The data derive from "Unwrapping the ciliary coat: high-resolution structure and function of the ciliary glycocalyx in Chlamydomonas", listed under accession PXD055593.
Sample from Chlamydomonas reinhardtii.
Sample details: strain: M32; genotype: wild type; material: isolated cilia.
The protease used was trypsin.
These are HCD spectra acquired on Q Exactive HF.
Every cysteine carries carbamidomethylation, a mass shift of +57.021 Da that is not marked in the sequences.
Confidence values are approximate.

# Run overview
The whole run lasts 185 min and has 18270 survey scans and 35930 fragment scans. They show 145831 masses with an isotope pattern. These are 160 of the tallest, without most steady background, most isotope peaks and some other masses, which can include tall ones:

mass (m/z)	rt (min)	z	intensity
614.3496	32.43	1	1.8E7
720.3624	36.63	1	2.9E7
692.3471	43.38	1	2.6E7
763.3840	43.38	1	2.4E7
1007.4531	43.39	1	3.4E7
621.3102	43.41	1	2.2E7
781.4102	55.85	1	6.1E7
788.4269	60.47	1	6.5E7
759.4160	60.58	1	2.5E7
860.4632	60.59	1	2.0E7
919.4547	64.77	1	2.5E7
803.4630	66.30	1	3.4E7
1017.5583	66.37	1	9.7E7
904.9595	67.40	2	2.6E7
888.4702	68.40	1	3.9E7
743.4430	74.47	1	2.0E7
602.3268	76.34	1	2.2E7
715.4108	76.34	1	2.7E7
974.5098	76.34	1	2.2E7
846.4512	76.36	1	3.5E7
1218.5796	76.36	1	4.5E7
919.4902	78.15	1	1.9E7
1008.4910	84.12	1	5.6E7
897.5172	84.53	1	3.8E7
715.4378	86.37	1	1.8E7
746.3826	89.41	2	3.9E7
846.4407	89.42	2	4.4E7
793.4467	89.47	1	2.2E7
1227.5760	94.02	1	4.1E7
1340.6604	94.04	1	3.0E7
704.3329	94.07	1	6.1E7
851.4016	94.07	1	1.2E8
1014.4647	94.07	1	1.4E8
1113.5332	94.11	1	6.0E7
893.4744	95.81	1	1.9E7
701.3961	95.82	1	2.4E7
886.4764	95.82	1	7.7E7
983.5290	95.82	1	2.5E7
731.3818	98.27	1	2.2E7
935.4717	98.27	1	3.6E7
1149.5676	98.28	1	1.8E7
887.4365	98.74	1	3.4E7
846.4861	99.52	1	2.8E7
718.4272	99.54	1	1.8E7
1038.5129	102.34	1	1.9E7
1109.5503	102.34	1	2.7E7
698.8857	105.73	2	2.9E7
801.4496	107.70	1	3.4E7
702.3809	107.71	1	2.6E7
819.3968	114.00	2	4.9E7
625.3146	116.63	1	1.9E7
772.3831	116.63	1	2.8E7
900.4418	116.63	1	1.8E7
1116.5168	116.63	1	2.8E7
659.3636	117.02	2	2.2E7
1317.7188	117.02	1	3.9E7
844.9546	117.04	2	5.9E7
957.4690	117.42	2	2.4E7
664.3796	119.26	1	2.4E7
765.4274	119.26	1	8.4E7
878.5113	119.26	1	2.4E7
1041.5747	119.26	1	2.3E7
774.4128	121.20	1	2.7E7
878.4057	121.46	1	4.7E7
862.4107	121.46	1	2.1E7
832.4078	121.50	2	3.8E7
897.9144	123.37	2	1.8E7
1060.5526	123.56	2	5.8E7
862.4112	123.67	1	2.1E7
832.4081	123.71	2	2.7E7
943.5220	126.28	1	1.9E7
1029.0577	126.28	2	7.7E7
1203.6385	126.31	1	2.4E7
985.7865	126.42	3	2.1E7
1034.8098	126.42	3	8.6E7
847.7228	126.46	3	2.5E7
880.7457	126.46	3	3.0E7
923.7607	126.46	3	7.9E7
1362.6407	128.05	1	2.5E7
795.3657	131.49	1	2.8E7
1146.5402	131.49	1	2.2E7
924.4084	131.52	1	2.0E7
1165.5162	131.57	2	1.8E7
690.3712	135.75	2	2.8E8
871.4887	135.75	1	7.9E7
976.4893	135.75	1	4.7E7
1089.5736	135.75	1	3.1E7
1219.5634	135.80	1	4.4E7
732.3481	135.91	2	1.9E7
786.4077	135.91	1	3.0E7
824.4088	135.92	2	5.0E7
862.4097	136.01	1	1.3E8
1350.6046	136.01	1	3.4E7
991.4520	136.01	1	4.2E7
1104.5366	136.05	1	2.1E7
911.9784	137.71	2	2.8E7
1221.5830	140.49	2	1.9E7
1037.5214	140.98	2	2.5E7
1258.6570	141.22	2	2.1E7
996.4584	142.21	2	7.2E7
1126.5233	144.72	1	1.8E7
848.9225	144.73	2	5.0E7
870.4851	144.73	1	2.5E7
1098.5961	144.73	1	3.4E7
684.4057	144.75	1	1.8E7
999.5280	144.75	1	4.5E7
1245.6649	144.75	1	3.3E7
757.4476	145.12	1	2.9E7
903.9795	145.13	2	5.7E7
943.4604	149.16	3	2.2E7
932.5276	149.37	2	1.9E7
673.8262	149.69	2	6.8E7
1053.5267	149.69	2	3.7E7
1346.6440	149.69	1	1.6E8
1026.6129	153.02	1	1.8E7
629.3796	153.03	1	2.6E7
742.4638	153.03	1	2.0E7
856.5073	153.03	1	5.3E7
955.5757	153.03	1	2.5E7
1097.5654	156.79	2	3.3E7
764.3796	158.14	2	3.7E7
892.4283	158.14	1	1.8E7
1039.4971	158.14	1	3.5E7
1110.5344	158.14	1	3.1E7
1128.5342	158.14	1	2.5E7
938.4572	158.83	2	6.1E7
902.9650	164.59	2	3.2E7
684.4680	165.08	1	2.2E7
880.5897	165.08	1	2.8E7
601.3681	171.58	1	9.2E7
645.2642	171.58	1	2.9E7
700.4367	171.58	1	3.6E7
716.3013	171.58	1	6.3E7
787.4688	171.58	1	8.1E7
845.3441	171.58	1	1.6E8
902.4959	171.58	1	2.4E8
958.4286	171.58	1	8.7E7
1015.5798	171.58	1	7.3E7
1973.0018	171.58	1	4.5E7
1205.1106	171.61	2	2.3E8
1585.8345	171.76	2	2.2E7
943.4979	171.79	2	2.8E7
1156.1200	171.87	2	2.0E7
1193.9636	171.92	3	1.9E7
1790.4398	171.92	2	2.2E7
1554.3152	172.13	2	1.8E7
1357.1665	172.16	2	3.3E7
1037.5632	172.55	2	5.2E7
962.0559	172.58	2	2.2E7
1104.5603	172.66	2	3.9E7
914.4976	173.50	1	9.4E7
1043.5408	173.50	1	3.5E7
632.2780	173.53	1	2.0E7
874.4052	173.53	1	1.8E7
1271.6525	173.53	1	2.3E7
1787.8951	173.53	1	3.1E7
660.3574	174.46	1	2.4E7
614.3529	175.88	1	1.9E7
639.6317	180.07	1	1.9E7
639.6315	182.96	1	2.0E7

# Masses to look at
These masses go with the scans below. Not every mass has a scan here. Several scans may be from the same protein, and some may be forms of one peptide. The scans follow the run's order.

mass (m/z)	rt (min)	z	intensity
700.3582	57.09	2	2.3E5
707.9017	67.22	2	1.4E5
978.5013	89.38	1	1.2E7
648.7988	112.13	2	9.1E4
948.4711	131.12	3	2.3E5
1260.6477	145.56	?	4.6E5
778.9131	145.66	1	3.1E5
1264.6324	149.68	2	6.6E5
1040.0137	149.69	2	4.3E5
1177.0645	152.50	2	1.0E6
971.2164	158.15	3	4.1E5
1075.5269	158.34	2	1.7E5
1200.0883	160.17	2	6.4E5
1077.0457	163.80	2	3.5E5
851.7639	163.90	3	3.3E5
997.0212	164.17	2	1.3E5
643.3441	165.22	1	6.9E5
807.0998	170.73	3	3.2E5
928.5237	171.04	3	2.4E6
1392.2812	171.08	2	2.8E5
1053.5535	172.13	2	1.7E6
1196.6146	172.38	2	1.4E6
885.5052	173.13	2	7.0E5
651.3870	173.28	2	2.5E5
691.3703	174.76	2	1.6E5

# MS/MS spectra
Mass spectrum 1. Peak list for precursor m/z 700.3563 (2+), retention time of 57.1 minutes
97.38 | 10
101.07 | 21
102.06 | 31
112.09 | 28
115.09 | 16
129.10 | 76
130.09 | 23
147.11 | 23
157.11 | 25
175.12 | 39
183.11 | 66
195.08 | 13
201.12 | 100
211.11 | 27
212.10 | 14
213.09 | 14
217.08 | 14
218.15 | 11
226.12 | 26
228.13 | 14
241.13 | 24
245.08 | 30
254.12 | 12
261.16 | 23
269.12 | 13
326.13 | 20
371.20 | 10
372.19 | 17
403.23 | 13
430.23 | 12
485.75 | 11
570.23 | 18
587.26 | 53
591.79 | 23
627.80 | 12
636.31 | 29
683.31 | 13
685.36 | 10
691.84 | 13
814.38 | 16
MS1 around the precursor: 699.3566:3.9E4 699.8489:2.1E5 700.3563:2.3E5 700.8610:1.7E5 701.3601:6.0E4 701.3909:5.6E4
Fragment ions: imm E (102.06) | imm R-17 (112.09) | y1-18 (129.10) | y1-17 (130.09) | y1 (147.11) | y2-17 (201.12) | y2 (218.15) | b2-17 (269.12) | y4 (430.23) | b7^2 (485.75) | b4-17 (570.23) | b4 (587.26) | b9^2 (591.79) | b5-17 (683.31) | parent-17^2 (691.84) | b6 (814.38)
Best candidate: REWDINRPDAK - confident
Source protein: Flagellar protofilament ribbon protein (RIB43a, Q9M6B0)

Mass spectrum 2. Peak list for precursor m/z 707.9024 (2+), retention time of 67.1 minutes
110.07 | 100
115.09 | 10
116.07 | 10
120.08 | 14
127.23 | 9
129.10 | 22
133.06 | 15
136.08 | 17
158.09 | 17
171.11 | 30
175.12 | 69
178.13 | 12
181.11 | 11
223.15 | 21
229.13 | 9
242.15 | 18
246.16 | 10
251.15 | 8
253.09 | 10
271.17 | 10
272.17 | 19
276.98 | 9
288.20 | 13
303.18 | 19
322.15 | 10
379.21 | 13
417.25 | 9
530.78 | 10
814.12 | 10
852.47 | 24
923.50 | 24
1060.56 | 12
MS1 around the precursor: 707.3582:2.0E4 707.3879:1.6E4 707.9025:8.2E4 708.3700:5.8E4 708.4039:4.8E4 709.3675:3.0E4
Fragment ions: imm H (110.07) | y1-17 (158.09) | b2 (171.11) | y1 (175.12) | int. LH-28 (223.15) | b3 (242.15) | int. LH (251.15) | y2-17 (271.17) | y2 (288.20) | int. LHQ (379.21) | y3 (417.25) | y9^2 (530.78) | y7 (852.47) | y8 (923.50) | y9 (1060.56)
Best candidate: LGALHAGLHQELR - confident
Source protein: Cilia- and flagella-associated protein 206 (CHLRE_04g230340v5, A0A2K3DUY6)

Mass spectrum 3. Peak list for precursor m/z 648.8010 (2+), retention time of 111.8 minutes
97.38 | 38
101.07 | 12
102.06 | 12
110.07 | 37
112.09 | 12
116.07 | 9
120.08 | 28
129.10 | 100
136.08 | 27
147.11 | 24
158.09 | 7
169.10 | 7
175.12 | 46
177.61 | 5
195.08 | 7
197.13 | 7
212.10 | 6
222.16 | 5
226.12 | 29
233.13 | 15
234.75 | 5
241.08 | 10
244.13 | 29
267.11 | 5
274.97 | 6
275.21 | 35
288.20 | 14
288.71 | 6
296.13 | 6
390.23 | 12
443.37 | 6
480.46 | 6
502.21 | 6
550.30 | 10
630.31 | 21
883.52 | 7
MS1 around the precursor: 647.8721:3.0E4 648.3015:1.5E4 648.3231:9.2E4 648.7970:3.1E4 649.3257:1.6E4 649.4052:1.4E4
Fragment ions: none
Best candidate: not identified

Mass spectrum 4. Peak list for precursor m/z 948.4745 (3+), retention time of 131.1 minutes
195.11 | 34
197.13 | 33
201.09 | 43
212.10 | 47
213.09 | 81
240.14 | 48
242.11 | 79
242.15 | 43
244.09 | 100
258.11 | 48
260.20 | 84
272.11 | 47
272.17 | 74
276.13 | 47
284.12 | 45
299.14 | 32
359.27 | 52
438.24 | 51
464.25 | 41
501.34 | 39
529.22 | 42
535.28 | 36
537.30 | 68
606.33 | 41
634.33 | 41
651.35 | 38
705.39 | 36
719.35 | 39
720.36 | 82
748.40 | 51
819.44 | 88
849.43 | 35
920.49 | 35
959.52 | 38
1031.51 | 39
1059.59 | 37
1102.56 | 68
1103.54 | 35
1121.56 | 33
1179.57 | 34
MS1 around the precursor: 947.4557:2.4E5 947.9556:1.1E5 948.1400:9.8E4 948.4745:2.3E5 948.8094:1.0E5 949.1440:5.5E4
Fragment ions: int. AAV (242.15) | y2 (260.20) | int. PDA (284.12) | y3 (359.27) | int. PPTAA (438.24) | b5 (464.25) | y5 (501.34) | b6 (535.28) | int. PPTAAV (537.30) | b7 (606.33) | b8 (705.39) | b9 (819.44) | b11 (1031.51) | y10 (1059.59) | b12 (1102.56)
Best candidate: APPPTAAVNPDAFQDQYTAEQEAAVIK with an M+1 precursor - fairly confident
Source protein: Cilia- and flagella-associated protein 91 (CHLRE_07g330700v5, A0A2K3DJU2)

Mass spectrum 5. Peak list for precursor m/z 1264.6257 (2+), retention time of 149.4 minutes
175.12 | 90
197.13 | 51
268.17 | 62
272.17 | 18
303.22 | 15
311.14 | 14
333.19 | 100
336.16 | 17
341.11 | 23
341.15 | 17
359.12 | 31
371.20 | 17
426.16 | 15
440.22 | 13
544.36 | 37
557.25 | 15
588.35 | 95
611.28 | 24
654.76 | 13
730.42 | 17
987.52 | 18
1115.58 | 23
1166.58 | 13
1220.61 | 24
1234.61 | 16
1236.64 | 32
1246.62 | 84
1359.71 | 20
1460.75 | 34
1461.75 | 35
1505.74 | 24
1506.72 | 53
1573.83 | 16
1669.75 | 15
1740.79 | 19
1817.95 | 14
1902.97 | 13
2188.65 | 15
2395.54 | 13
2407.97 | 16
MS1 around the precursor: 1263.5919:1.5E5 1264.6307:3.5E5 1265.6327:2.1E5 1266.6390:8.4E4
Fragment ions: b2-18 (197.13) | b3-18 (268.17) | y2 (303.22) | int. TAY (336.16) | y4 (544.36) | y6 (730.42) | y8 (987.52) | y9 (1115.58) | y10 (1246.62) | y11 (1359.71) | y12 (1460.75) | y12 iso1 (1461.75) | y13 (1573.83) | b14 (1669.75)
Best candidate: LTAYFDDQ(deam)LTLMQQEADQIRK - tentative or LTAYFDDQLTLMQQEADQIRK with an M+1 precursor - tentative
Source protein: Flagellar protofilament ribbon protein (RIB43a, Q9M6B0)

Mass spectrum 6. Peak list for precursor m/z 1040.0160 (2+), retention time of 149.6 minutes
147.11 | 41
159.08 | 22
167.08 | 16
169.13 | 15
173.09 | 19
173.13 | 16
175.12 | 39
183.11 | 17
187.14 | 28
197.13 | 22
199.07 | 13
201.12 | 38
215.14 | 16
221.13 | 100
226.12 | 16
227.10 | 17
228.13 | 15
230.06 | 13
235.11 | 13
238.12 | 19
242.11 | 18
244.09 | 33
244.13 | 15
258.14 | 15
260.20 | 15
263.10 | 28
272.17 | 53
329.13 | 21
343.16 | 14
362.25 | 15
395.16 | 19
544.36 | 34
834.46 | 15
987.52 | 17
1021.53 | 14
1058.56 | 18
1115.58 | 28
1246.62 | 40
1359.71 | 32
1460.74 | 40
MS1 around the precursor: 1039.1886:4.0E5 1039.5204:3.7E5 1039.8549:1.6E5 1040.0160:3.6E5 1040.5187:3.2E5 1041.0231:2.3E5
Fragment ions: y1 (147.11) | a2 (235.11) | b2 (263.10) | y4 (544.36) | y8 (987.52) | y9 (1115.58) | y10 (1246.62) | y11 (1359.71) | y12 (1460.74)
Best candidate: FDDQLTLMQQEADQIRK - confident
Source protein: Flagellar protofilament ribbon protein (RIB43a, Q9M6B0)

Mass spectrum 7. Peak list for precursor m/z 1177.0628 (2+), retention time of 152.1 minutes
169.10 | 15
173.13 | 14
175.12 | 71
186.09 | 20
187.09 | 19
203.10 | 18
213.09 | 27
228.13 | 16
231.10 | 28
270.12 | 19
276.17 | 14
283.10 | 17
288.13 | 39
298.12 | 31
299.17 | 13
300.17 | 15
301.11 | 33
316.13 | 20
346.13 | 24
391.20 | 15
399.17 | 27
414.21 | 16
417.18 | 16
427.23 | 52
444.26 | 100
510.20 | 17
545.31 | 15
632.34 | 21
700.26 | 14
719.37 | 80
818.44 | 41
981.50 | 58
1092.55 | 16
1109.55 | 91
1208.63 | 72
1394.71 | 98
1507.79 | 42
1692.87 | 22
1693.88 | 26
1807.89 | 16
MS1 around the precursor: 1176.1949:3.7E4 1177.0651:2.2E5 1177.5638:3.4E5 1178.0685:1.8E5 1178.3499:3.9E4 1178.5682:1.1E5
Fragment ions: int. PA (169.10) | y1 (175.12) | int. GQ (186.09) | int. TE-28 (203.10) | int. TE-18 (213.09) | int. VQ (228.13) | int. TE (231.10) | y2 (276.17) | a2 (288.13) | b2-18 (298.12) | int. GQL (299.17) | int. LW (300.17) | int. DGQ (301.11) | b2 (316.13) | int. TED (346.13) | int. VQY (391.20) | b3-18 (399.17) | b3 (417.18) | y4-17 (427.23) | y4 (444.26) | y5 (545.31) | y6 (632.34) | b6-18 (700.26) | y7 (719.37) | y8 (818.44) | y9 (981.50) | y10 (1109.55) | y11 (1208.63) | y12 (1394.71) | y13 (1507.79) | y15 (1692.87) | y15 iso1 (1693.88) | y16 (1807.89)
Best candidate: EWTEDGQLWVQYVSSTPATR - confident
Source protein: 28 kDa inner dynein arm light chain, axonemal (IDA4, Q39604)

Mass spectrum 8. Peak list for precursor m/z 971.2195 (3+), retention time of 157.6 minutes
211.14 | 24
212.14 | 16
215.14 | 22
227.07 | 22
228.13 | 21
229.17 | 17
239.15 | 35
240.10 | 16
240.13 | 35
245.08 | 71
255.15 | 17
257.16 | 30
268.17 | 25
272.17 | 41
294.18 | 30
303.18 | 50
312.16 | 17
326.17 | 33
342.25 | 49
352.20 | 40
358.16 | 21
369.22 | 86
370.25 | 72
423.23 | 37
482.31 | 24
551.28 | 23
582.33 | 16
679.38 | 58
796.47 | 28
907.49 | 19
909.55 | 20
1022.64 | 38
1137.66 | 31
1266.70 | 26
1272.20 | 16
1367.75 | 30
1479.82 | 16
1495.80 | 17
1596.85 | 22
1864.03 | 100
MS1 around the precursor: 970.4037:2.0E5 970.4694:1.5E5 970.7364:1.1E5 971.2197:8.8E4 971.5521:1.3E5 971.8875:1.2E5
Fragment ions: int. LP (211.14) | int. LT (215.14) | int. ED-18 (227.07) | int. LN (228.13) | a3 (229.17) | b3-18 (239.15) | b3-17 (240.13) | int. ED (245.08) | y2-17 (255.15) | b3 (257.16) | int. PGL (268.17) | y2 (272.17) | int. PPV (294.18) | int. PVE (326.17) | a4 (342.25) | y3-17 (352.20) | int. EDI (358.16) | y3 (369.22) | b4 (370.25) | int. PPVE (423.23) | y4 (482.31) | int. PPVEQ (551.28) | int. PVEQK (582.33) | int. PPVEQK (679.38) | y7 (796.47) | y8 (909.55) | y9 (1022.64) | y10 (1137.66) | y11 (1266.70) | b24^2 (1272.20) | y12 (1367.75) | y13 (1495.80) | y14 (1596.85) | y17 (1864.03)
Best candidate: KGALPPVEQKPGLTQTEDILNSILPPR - confident
Source protein: 28 kDa inner dynein arm light chain, axonemal (IDA4, Q39604)

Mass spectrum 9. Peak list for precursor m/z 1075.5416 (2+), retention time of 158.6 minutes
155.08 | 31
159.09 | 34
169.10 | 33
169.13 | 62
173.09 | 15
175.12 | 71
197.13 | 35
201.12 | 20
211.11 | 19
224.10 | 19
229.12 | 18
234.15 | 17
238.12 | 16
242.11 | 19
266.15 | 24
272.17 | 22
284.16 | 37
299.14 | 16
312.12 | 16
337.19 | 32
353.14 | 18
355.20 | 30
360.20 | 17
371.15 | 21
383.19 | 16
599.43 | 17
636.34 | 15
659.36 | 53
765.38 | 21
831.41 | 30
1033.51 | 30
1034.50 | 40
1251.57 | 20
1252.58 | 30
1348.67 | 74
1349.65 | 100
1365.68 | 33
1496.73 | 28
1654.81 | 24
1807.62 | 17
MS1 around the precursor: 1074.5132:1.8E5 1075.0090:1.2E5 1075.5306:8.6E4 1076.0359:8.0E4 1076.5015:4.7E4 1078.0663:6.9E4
Fragment ions: y1 (175.12) | a2 (201.12) | b2-18 (211.11) | b2 (229.12) | int. PVS-18 (266.15) | int. PVS (284.16) | int. APVS (355.20) | int. DAPV (383.19) | y5 (636.34) | y6 (765.38) | y9 (1034.50) | y11 (1252.58) | y12 (1349.65) | y13 (1496.73) | y15 (1654.81)
Best candidate: LDAPVSAFPAFPGN(deam)EANYLR - fairly confident
Source protein: Flagellar radial spoke protein 6 (RSP6, Q01657)

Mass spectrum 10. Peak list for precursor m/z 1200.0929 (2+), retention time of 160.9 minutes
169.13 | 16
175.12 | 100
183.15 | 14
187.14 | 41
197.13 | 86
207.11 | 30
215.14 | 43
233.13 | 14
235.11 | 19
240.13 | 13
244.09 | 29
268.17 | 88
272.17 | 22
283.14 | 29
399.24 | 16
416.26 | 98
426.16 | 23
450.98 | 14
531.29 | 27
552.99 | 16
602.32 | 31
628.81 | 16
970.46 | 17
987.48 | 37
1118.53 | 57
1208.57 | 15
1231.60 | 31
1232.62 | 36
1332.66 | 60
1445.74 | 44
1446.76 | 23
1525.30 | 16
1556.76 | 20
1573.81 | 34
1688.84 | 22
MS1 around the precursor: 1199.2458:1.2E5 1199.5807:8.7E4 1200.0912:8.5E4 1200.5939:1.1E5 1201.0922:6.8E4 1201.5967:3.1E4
Fragment ions: y1 (175.12) | a2 (187.14) | b2-18 (197.13) | int. AY-28 (207.11) | b2 (215.14) | int. AY (235.11) | int. DQ (244.09) | b3-18 (268.17) | y3-17 (399.24) | y3 (416.26) | y4 (531.29) | y5 (602.32) | y8-17 (970.46) | y8 (987.48) | y9 (1118.53) | y10 (1231.60) | y11 (1332.66) | y12 (1445.74) | y13-17 (1556.76) | y13 (1573.81) | y14 (1688.84)
Best candidate: LTAYFDDQLTLMQQEADQIR - confident
Source protein: Flagellar protofilament ribbon protein (RIB43a, Q9M6B0)

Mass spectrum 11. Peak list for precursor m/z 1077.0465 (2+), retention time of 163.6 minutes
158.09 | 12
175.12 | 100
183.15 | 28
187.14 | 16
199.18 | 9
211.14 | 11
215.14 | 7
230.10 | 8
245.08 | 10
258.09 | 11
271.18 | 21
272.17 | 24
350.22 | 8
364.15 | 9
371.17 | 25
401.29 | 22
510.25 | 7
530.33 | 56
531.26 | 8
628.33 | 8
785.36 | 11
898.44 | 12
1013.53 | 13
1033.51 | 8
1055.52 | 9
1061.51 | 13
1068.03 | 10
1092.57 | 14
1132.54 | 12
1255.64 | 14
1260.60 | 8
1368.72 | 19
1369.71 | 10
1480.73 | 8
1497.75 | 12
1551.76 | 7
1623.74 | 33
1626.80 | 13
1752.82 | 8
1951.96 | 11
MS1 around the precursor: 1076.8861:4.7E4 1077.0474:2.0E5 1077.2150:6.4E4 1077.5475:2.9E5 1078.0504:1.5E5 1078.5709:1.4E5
Fragment ions: y1-17 (158.09) | y1 (175.12) | int. PI-28 (183.15) | int. PI (211.14) | a2 (230.10) | int. DE (245.08) | b2 (258.09) | y2-17 (271.18) | int. TFD (364.15) | b3 (371.17) | y3 (401.29) | b4-17 (510.25) | y4 (530.33) | b8^2 (531.26) | y10^2 (628.33) | b6 (785.36) | b7 (898.44) | a8 (1033.51) | b8 (1061.51) | parent-18^2 (1068.03) | y9 (1092.57) | b9 (1132.54) | y10 (1255.64) | b10 (1260.60) | y11 (1368.72) | y12-17 (1480.73) | y12 (1497.75) | b13 (1623.74) | y13 (1626.80)
Best candidate: CPIREELYAQTFDELIR - confident
Source protein: 28 kDa inner dynein arm light chain, axonemal (IDA4, Q39604)

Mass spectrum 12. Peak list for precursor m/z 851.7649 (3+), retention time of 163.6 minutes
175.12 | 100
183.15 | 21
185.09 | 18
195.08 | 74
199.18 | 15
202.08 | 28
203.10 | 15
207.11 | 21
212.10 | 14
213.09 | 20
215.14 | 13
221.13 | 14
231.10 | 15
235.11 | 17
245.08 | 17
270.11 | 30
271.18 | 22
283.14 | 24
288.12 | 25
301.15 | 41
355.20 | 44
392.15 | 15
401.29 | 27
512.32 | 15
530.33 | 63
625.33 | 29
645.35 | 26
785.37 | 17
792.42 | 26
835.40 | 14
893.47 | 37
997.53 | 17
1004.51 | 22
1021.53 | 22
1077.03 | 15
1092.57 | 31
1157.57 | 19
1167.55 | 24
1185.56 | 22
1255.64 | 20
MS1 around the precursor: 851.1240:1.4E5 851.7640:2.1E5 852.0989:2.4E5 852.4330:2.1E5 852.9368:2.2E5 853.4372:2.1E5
Against scan 11, this peptide measures about 400.19 Da heavier. The peaks in common include scan 11's y1, y3, y4, y9 and y10. Moved by the same mass: scan 11's b6 to 1185.56 (b10 here).
Fragment ions: y1 (175.12) | a2 (203.10) | int. YA-28 (207.11) | b2-18 (213.09) | b2 (231.10) | int. YA (235.11) | int. DE (245.08) | b3-18 (270.11) | y2-17 (271.18) | int. AQT-18 (283.14) | b3 (288.12) | int. AQT (301.15) | int. FDE (392.15) | y3 (401.29) | y4-18 (512.32) | y4 (530.33) | int. PIREE (625.33) | y5 (645.35) | y6 (792.42) | y7 (893.47) | y8-17 (1004.51) | y8 (1021.53) | y17^2 (1077.03) | y9 (1092.57) | a10 (1157.57) | b10-18 (1167.55) | b10 (1185.56) | y10 (1255.64)
Best candidate: ETGICPIREELYAQTFDELIR - confident
Source protein: 28 kDa inner dynein arm light chain, axonemal (IDA4, Q39604)

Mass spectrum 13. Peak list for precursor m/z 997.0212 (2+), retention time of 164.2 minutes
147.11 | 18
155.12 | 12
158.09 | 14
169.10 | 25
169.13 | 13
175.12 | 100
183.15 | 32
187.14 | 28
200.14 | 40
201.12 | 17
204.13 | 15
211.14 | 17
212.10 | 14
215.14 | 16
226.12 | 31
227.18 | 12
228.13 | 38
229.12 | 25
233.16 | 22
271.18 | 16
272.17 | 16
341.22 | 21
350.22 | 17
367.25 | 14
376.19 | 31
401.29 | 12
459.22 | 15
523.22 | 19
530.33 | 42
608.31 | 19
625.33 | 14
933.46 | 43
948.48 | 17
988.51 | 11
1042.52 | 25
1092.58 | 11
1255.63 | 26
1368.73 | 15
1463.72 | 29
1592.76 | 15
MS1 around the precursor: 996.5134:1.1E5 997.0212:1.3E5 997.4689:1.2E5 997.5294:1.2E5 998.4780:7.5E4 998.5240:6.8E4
Relative to scan 11, the neutral mass is about 160.05 Da lighter. Shared peaks include scan 11's y1, y3, y4, y9, y10 and y11. Moved by the same mass: that scan's b13 to 1463.72 (b12 here).
Fragment ions: y1-17 (158.09) | y1 (175.12) | a2 (183.15) | b2 (211.14) | int. LI (227.18) | y2-17 (271.18) | b3-17 (350.22) | b3 (367.25) | y3 (401.29) | y4 (530.33) | b5-17 (608.31) | b5 (625.33) | y15^2 (948.48) | parent-17^2 (988.51) | y9 (1092.58) | y10 (1255.63) | y11 (1368.73) | b12 (1463.72) | b13 (1592.76)
Best candidate: PIREELYAQTFDELIR - confident
Source protein: 28 kDa inner dynein arm light chain, axonemal (IDA4, Q39604)

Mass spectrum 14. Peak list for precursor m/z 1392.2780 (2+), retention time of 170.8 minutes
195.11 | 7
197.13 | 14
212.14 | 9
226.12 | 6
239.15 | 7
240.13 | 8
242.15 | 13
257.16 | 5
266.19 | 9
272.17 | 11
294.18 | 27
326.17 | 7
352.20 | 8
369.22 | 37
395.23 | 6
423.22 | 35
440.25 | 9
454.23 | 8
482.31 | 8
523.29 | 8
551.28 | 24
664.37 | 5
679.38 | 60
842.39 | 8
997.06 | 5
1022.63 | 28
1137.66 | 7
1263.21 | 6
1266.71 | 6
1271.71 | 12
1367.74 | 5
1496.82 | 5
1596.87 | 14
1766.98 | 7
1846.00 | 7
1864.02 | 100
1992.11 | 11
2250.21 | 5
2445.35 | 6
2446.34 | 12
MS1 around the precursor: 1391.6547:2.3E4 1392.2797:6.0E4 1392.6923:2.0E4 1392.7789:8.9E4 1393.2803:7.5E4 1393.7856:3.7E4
Relative to scan 8, the neutral mass is about 128.10 Da lighter. Recurring here: that scan's y2, y3, y4, y9, y10, y11, y14 and y17. Shifted by that mass: scan 8's b4 to 242.15 (b3 here).
Fragment ions: int. PP (195.11) | int. PV (197.13) | b3 (242.15) | int. QK (257.16) | y2 (272.17) | int. PPV (294.18) | int. PVE (326.17) | y3-17 (352.20) | y3 (369.22) | int. PPVE (423.22) | int. PVEQ (454.23) | y4 (482.31) | int. PPVEQ (551.28) | b7 (664.37) | int. PPVEQK (679.38) | y9 (1022.63) | y10 (1137.66) | y11 (1266.71) | y23^2 (1271.71) | y14 (1596.87) | y16 (1766.98) | y17-18 (1846.00) | y17 (1864.02) | y18 (1992.11) | y22 (2445.35) | y22 iso1 (2446.34)
Best candidate: GALPPVEQKPGLTQTEDILNSILPPR - confident
Source protein: 28 kDa inner dynein arm light chain, axonemal (IDA4, Q39604)

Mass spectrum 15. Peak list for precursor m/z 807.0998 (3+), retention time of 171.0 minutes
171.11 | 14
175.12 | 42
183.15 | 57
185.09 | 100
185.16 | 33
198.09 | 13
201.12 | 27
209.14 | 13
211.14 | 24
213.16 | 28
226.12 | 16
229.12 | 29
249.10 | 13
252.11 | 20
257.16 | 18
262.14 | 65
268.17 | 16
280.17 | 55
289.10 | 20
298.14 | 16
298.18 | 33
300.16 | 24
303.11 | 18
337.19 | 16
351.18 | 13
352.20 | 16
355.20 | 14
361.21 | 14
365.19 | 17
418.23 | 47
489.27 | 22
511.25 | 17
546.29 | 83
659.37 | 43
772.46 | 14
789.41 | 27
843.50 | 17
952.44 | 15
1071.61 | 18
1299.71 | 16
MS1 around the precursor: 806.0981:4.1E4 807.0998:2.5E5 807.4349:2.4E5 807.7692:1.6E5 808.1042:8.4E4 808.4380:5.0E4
Fragment ions: int. LG (171.11) | int. PL-28 (183.15) | b2 (185.09) | int. VE-28 (201.12) | int. PL (211.14) | int. VE (229.12) | int. GGH (252.11) | y2 (262.14) | int. PLG (268.17) | b3-18 (280.17) | int. GCA (289.10) | b3 (298.18) | int. VEA (300.16) | int. CAA (303.11) | b4-18 (337.19) | int. GGHV (351.18) | b4 (355.20) | y3 (361.21) | int. LGGH (365.19) | y4 (418.23) | y5 (489.27) | b11^2 (511.25) | y6 (546.29) | y7 (659.37) | y8 (772.46) | y9 (843.50) | y11 (1071.61) | y13 (1299.71)
Best candidate: SPLGCAALGGHVEVVEALLGAGVDK - confident
Source protein: Uncharacterized protein (CHLRE_17g746697v5, A0A2K3CS38)

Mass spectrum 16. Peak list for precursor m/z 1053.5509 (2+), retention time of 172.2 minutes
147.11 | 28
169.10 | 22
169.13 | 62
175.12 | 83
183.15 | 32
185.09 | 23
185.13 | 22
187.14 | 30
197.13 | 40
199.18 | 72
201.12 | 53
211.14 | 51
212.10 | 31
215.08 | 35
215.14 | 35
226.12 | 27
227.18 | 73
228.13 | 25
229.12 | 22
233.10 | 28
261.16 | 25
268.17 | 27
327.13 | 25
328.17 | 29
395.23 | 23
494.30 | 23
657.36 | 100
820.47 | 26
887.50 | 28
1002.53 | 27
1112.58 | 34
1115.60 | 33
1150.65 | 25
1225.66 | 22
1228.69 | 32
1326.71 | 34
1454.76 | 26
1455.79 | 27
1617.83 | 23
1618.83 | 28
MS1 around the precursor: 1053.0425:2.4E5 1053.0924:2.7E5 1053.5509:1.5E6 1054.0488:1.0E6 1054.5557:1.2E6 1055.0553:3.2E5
Fragment ions: y1 (175.12) | b2-18 (215.08) | b2 (233.10) | b3-18 (328.17) | y8 (820.47) | y10 (1112.58) | y11 (1225.66) | y12 (1326.71) | y13 (1454.76) | y14 (1617.83) | y14 iso1 (1618.83)
Best candidate: MTIAAYQTLYESAVAFGIR with an M+1 precursor - fairly confident
Source protein: 28 kDa inner dynein arm light chain, axonemal (IDA4, Q39604)

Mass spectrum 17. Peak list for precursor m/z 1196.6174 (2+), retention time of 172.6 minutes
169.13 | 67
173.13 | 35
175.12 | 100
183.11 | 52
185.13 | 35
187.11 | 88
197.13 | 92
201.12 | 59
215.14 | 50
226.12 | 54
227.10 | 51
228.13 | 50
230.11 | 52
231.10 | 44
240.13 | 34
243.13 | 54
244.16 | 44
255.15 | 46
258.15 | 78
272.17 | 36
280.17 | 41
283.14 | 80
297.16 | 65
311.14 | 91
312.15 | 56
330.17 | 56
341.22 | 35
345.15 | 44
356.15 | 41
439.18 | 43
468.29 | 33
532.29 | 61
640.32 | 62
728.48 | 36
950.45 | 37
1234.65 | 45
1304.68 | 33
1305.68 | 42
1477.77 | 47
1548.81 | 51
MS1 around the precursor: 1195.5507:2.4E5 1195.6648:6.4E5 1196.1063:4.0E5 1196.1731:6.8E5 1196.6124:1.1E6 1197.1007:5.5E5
Fragment ions: y1 (175.12) | b2 (231.10) | y10 (950.45) | y14 (1304.68) | y14 iso1 (1305.68)
Best candidate: TELEEQLATAAALVATSAASEGTR with an M+2 precursor - tentative
Source protein: Cilia- and flagella-associated protein 91 (CHLRE_07g330700v5, A0A2K3DJU2), if the peptide is right

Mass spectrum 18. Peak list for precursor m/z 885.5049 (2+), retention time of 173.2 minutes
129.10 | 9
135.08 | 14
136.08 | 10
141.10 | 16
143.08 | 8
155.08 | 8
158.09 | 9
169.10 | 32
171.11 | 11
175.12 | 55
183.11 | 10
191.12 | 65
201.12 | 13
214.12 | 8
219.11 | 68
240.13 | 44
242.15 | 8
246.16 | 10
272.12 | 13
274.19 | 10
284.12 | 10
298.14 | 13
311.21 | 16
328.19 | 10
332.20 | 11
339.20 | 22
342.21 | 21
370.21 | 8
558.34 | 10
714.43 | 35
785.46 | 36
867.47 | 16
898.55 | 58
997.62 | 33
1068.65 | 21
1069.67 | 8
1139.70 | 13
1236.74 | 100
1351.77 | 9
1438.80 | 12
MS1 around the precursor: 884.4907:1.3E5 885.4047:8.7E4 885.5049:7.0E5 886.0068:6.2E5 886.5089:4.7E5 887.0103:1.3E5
Fragment ions: int. PA-28 (141.10) | int. AA (143.08) | y1-17 (158.09) | int. PA (169.10) | int. AV (171.11) | y1 (175.12) | int. LS-18 (183.11) | a2 (191.12) | int. LS (201.12) | int. AAA (214.12) | b2 (219.11) | int. PAA (240.13) | int. AAV (242.15) | y2 (246.16) | int. DPA (284.12) | b3 (332.20) | int. PAAV (339.20) | y6 (558.34) | y8 (714.43) | y9 (785.46) | y10 (898.55) | y11 (997.62) | y12 (1068.65) | y13 (1139.70) | y14 (1236.74) | y15 (1351.77) | y16 (1438.80)
Best candidate: AFLSDPAAVLAGVAAAVAR - confident
Source protein: Cilia- and flagella-associated protein 206 (CHLRE_04g230340v5, A0A2K3DUY6)

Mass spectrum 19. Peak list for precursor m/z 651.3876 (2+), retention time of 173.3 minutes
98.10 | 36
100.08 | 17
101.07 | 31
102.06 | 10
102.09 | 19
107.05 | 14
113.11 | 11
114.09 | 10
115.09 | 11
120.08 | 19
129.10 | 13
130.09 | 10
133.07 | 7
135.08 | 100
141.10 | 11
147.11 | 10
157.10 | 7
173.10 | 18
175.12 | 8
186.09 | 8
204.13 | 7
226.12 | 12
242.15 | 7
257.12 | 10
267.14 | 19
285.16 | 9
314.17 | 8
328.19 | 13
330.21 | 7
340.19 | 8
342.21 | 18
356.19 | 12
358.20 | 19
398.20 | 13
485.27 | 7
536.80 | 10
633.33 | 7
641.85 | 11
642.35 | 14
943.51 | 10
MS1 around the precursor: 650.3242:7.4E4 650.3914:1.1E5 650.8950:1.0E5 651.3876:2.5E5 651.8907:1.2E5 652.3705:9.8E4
Fragment ions: imm Q (101.07) | imm F (120.08) | a2 (129.10) | y1-17 (130.09) | y1 (147.11) | b2 (157.10) | b3 (285.16) | b4 (356.19) | y4-17 (485.27)
Best candidate: VGQALAFLQQVK - leaning
Source protein: Flagellar radial spoke protein 6 (RSP6, Q01657), if the peptide is right

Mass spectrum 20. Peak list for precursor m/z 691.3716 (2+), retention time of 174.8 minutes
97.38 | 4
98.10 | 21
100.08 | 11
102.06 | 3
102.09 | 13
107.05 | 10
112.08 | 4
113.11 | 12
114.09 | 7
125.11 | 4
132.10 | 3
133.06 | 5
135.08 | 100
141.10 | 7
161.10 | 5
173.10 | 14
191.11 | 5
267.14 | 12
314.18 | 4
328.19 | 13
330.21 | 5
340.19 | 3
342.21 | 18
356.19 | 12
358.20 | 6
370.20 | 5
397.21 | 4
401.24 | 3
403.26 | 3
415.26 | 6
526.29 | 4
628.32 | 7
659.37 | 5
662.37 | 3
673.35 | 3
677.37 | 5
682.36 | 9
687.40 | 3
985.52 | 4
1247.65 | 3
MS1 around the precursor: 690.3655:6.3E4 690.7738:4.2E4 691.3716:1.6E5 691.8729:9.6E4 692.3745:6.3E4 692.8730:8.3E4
Fragment ions: b5 (356.19) | b7 (526.29) | parent-18^2 (682.36) | b11-18 (985.52)
Best candidate: LGGGAVASVQYGFR - tentative
Source protein: Uncharacterized protein (CHLRE_04g219150v5, A0A2K3DU39), if the peptide is right

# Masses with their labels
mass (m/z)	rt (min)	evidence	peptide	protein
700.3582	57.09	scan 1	REWDINRPDAK	RIB43a
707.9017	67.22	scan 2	LGALHAGLHQELR	Cilia- and flagella-associated protein 206 (A0A2K3DUY6)
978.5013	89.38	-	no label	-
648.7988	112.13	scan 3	no label	-
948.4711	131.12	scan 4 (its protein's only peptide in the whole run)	APPPTAAVNPDAFQDQYTAEQEAAVIK with an M+1 precursor	Cilia- and flagella-associated protein 91 (A0A2K3DJU2) (rests on one peptide)
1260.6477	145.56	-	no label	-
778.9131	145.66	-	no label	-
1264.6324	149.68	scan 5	LTAYFDDQ(deam)LTLMQQEADQIRK (uncertain)	RIB43a
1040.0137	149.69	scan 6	FDDQLTLMQQEADQIRK	RIB43a
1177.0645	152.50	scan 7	EWTEDGQLWVQYVSSTPATR	IDA4
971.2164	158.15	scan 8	KGALPPVEQKPGLTQTEDILNSILPPR	IDA4
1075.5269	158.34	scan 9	LDAPVSAFPAFPGN(deam)EANYLR	RSP6
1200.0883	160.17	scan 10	LTAYFDDQLTLMQQEADQIR	RIB43a
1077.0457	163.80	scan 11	CPIREELYAQTFDELIR	IDA4
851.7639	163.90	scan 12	ETGICPIREELYAQTFDELIR	IDA4
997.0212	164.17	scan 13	PIREELYAQTFDELIR	IDA4
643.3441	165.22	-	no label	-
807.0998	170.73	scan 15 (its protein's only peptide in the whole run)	SPLGCAALGGHVEVVEALLGAGVDK	Uncharacterized protein (A0A2K3CS38) (rests on one peptide)
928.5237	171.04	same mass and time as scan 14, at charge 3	GALPPVEQKPGLTQTEDILNSILPPR	IDA4
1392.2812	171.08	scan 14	GALPPVEQKPGLTQTEDILNSILPPR	IDA4
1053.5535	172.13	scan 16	MTIAAYQTLYESAVAFGIR with an M+1 precursor	IDA4
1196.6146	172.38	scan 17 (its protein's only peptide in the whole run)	TELEEQLATAAALVATSAASEGTR with an M+2 precursor (only a guess)	Cilia- and flagella-associated protein 91 (A0A2K3DJU2), if the peptide is right (rests on one peptide)
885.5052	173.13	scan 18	AFLSDPAAVLAGVAAAVAR	Cilia- and flagella-associated protein 206 (A0A2K3DUY6)
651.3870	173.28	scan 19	VGQALAFLQQVK (uncertain)	RSP6, if the peptide is right
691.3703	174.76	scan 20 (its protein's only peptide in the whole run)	LGGGAVASVQYGFR (uncertain)	Uncharacterized protein (A0A2K3DU39), if the peptide is right (rests on one peptide)

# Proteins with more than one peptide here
- Scans 1, 5, 6 and 10: 4 peptides of Flagellar protofilament ribbon protein (RIB43a, Q9M6B0). These scans cover residues 58-78 and 98-108 of its 367 residues.
- Scans 2 and 18: 2 peptides of Cilia- and flagella-associated protein 206 (CHLRE_04g230340v5, A0A2K3DUY6). These scans cover residues 341-353 and 531-549 of its 691 residues.
- Scans 7, 8, 11, 12, 13, 14 and 16: 7 peptides of 28 kDa inner dynein arm light chain, axonemal (IDA4, Q39604). These scans cover residues 34-80, 101-121 and 143-161 of its 253 residues.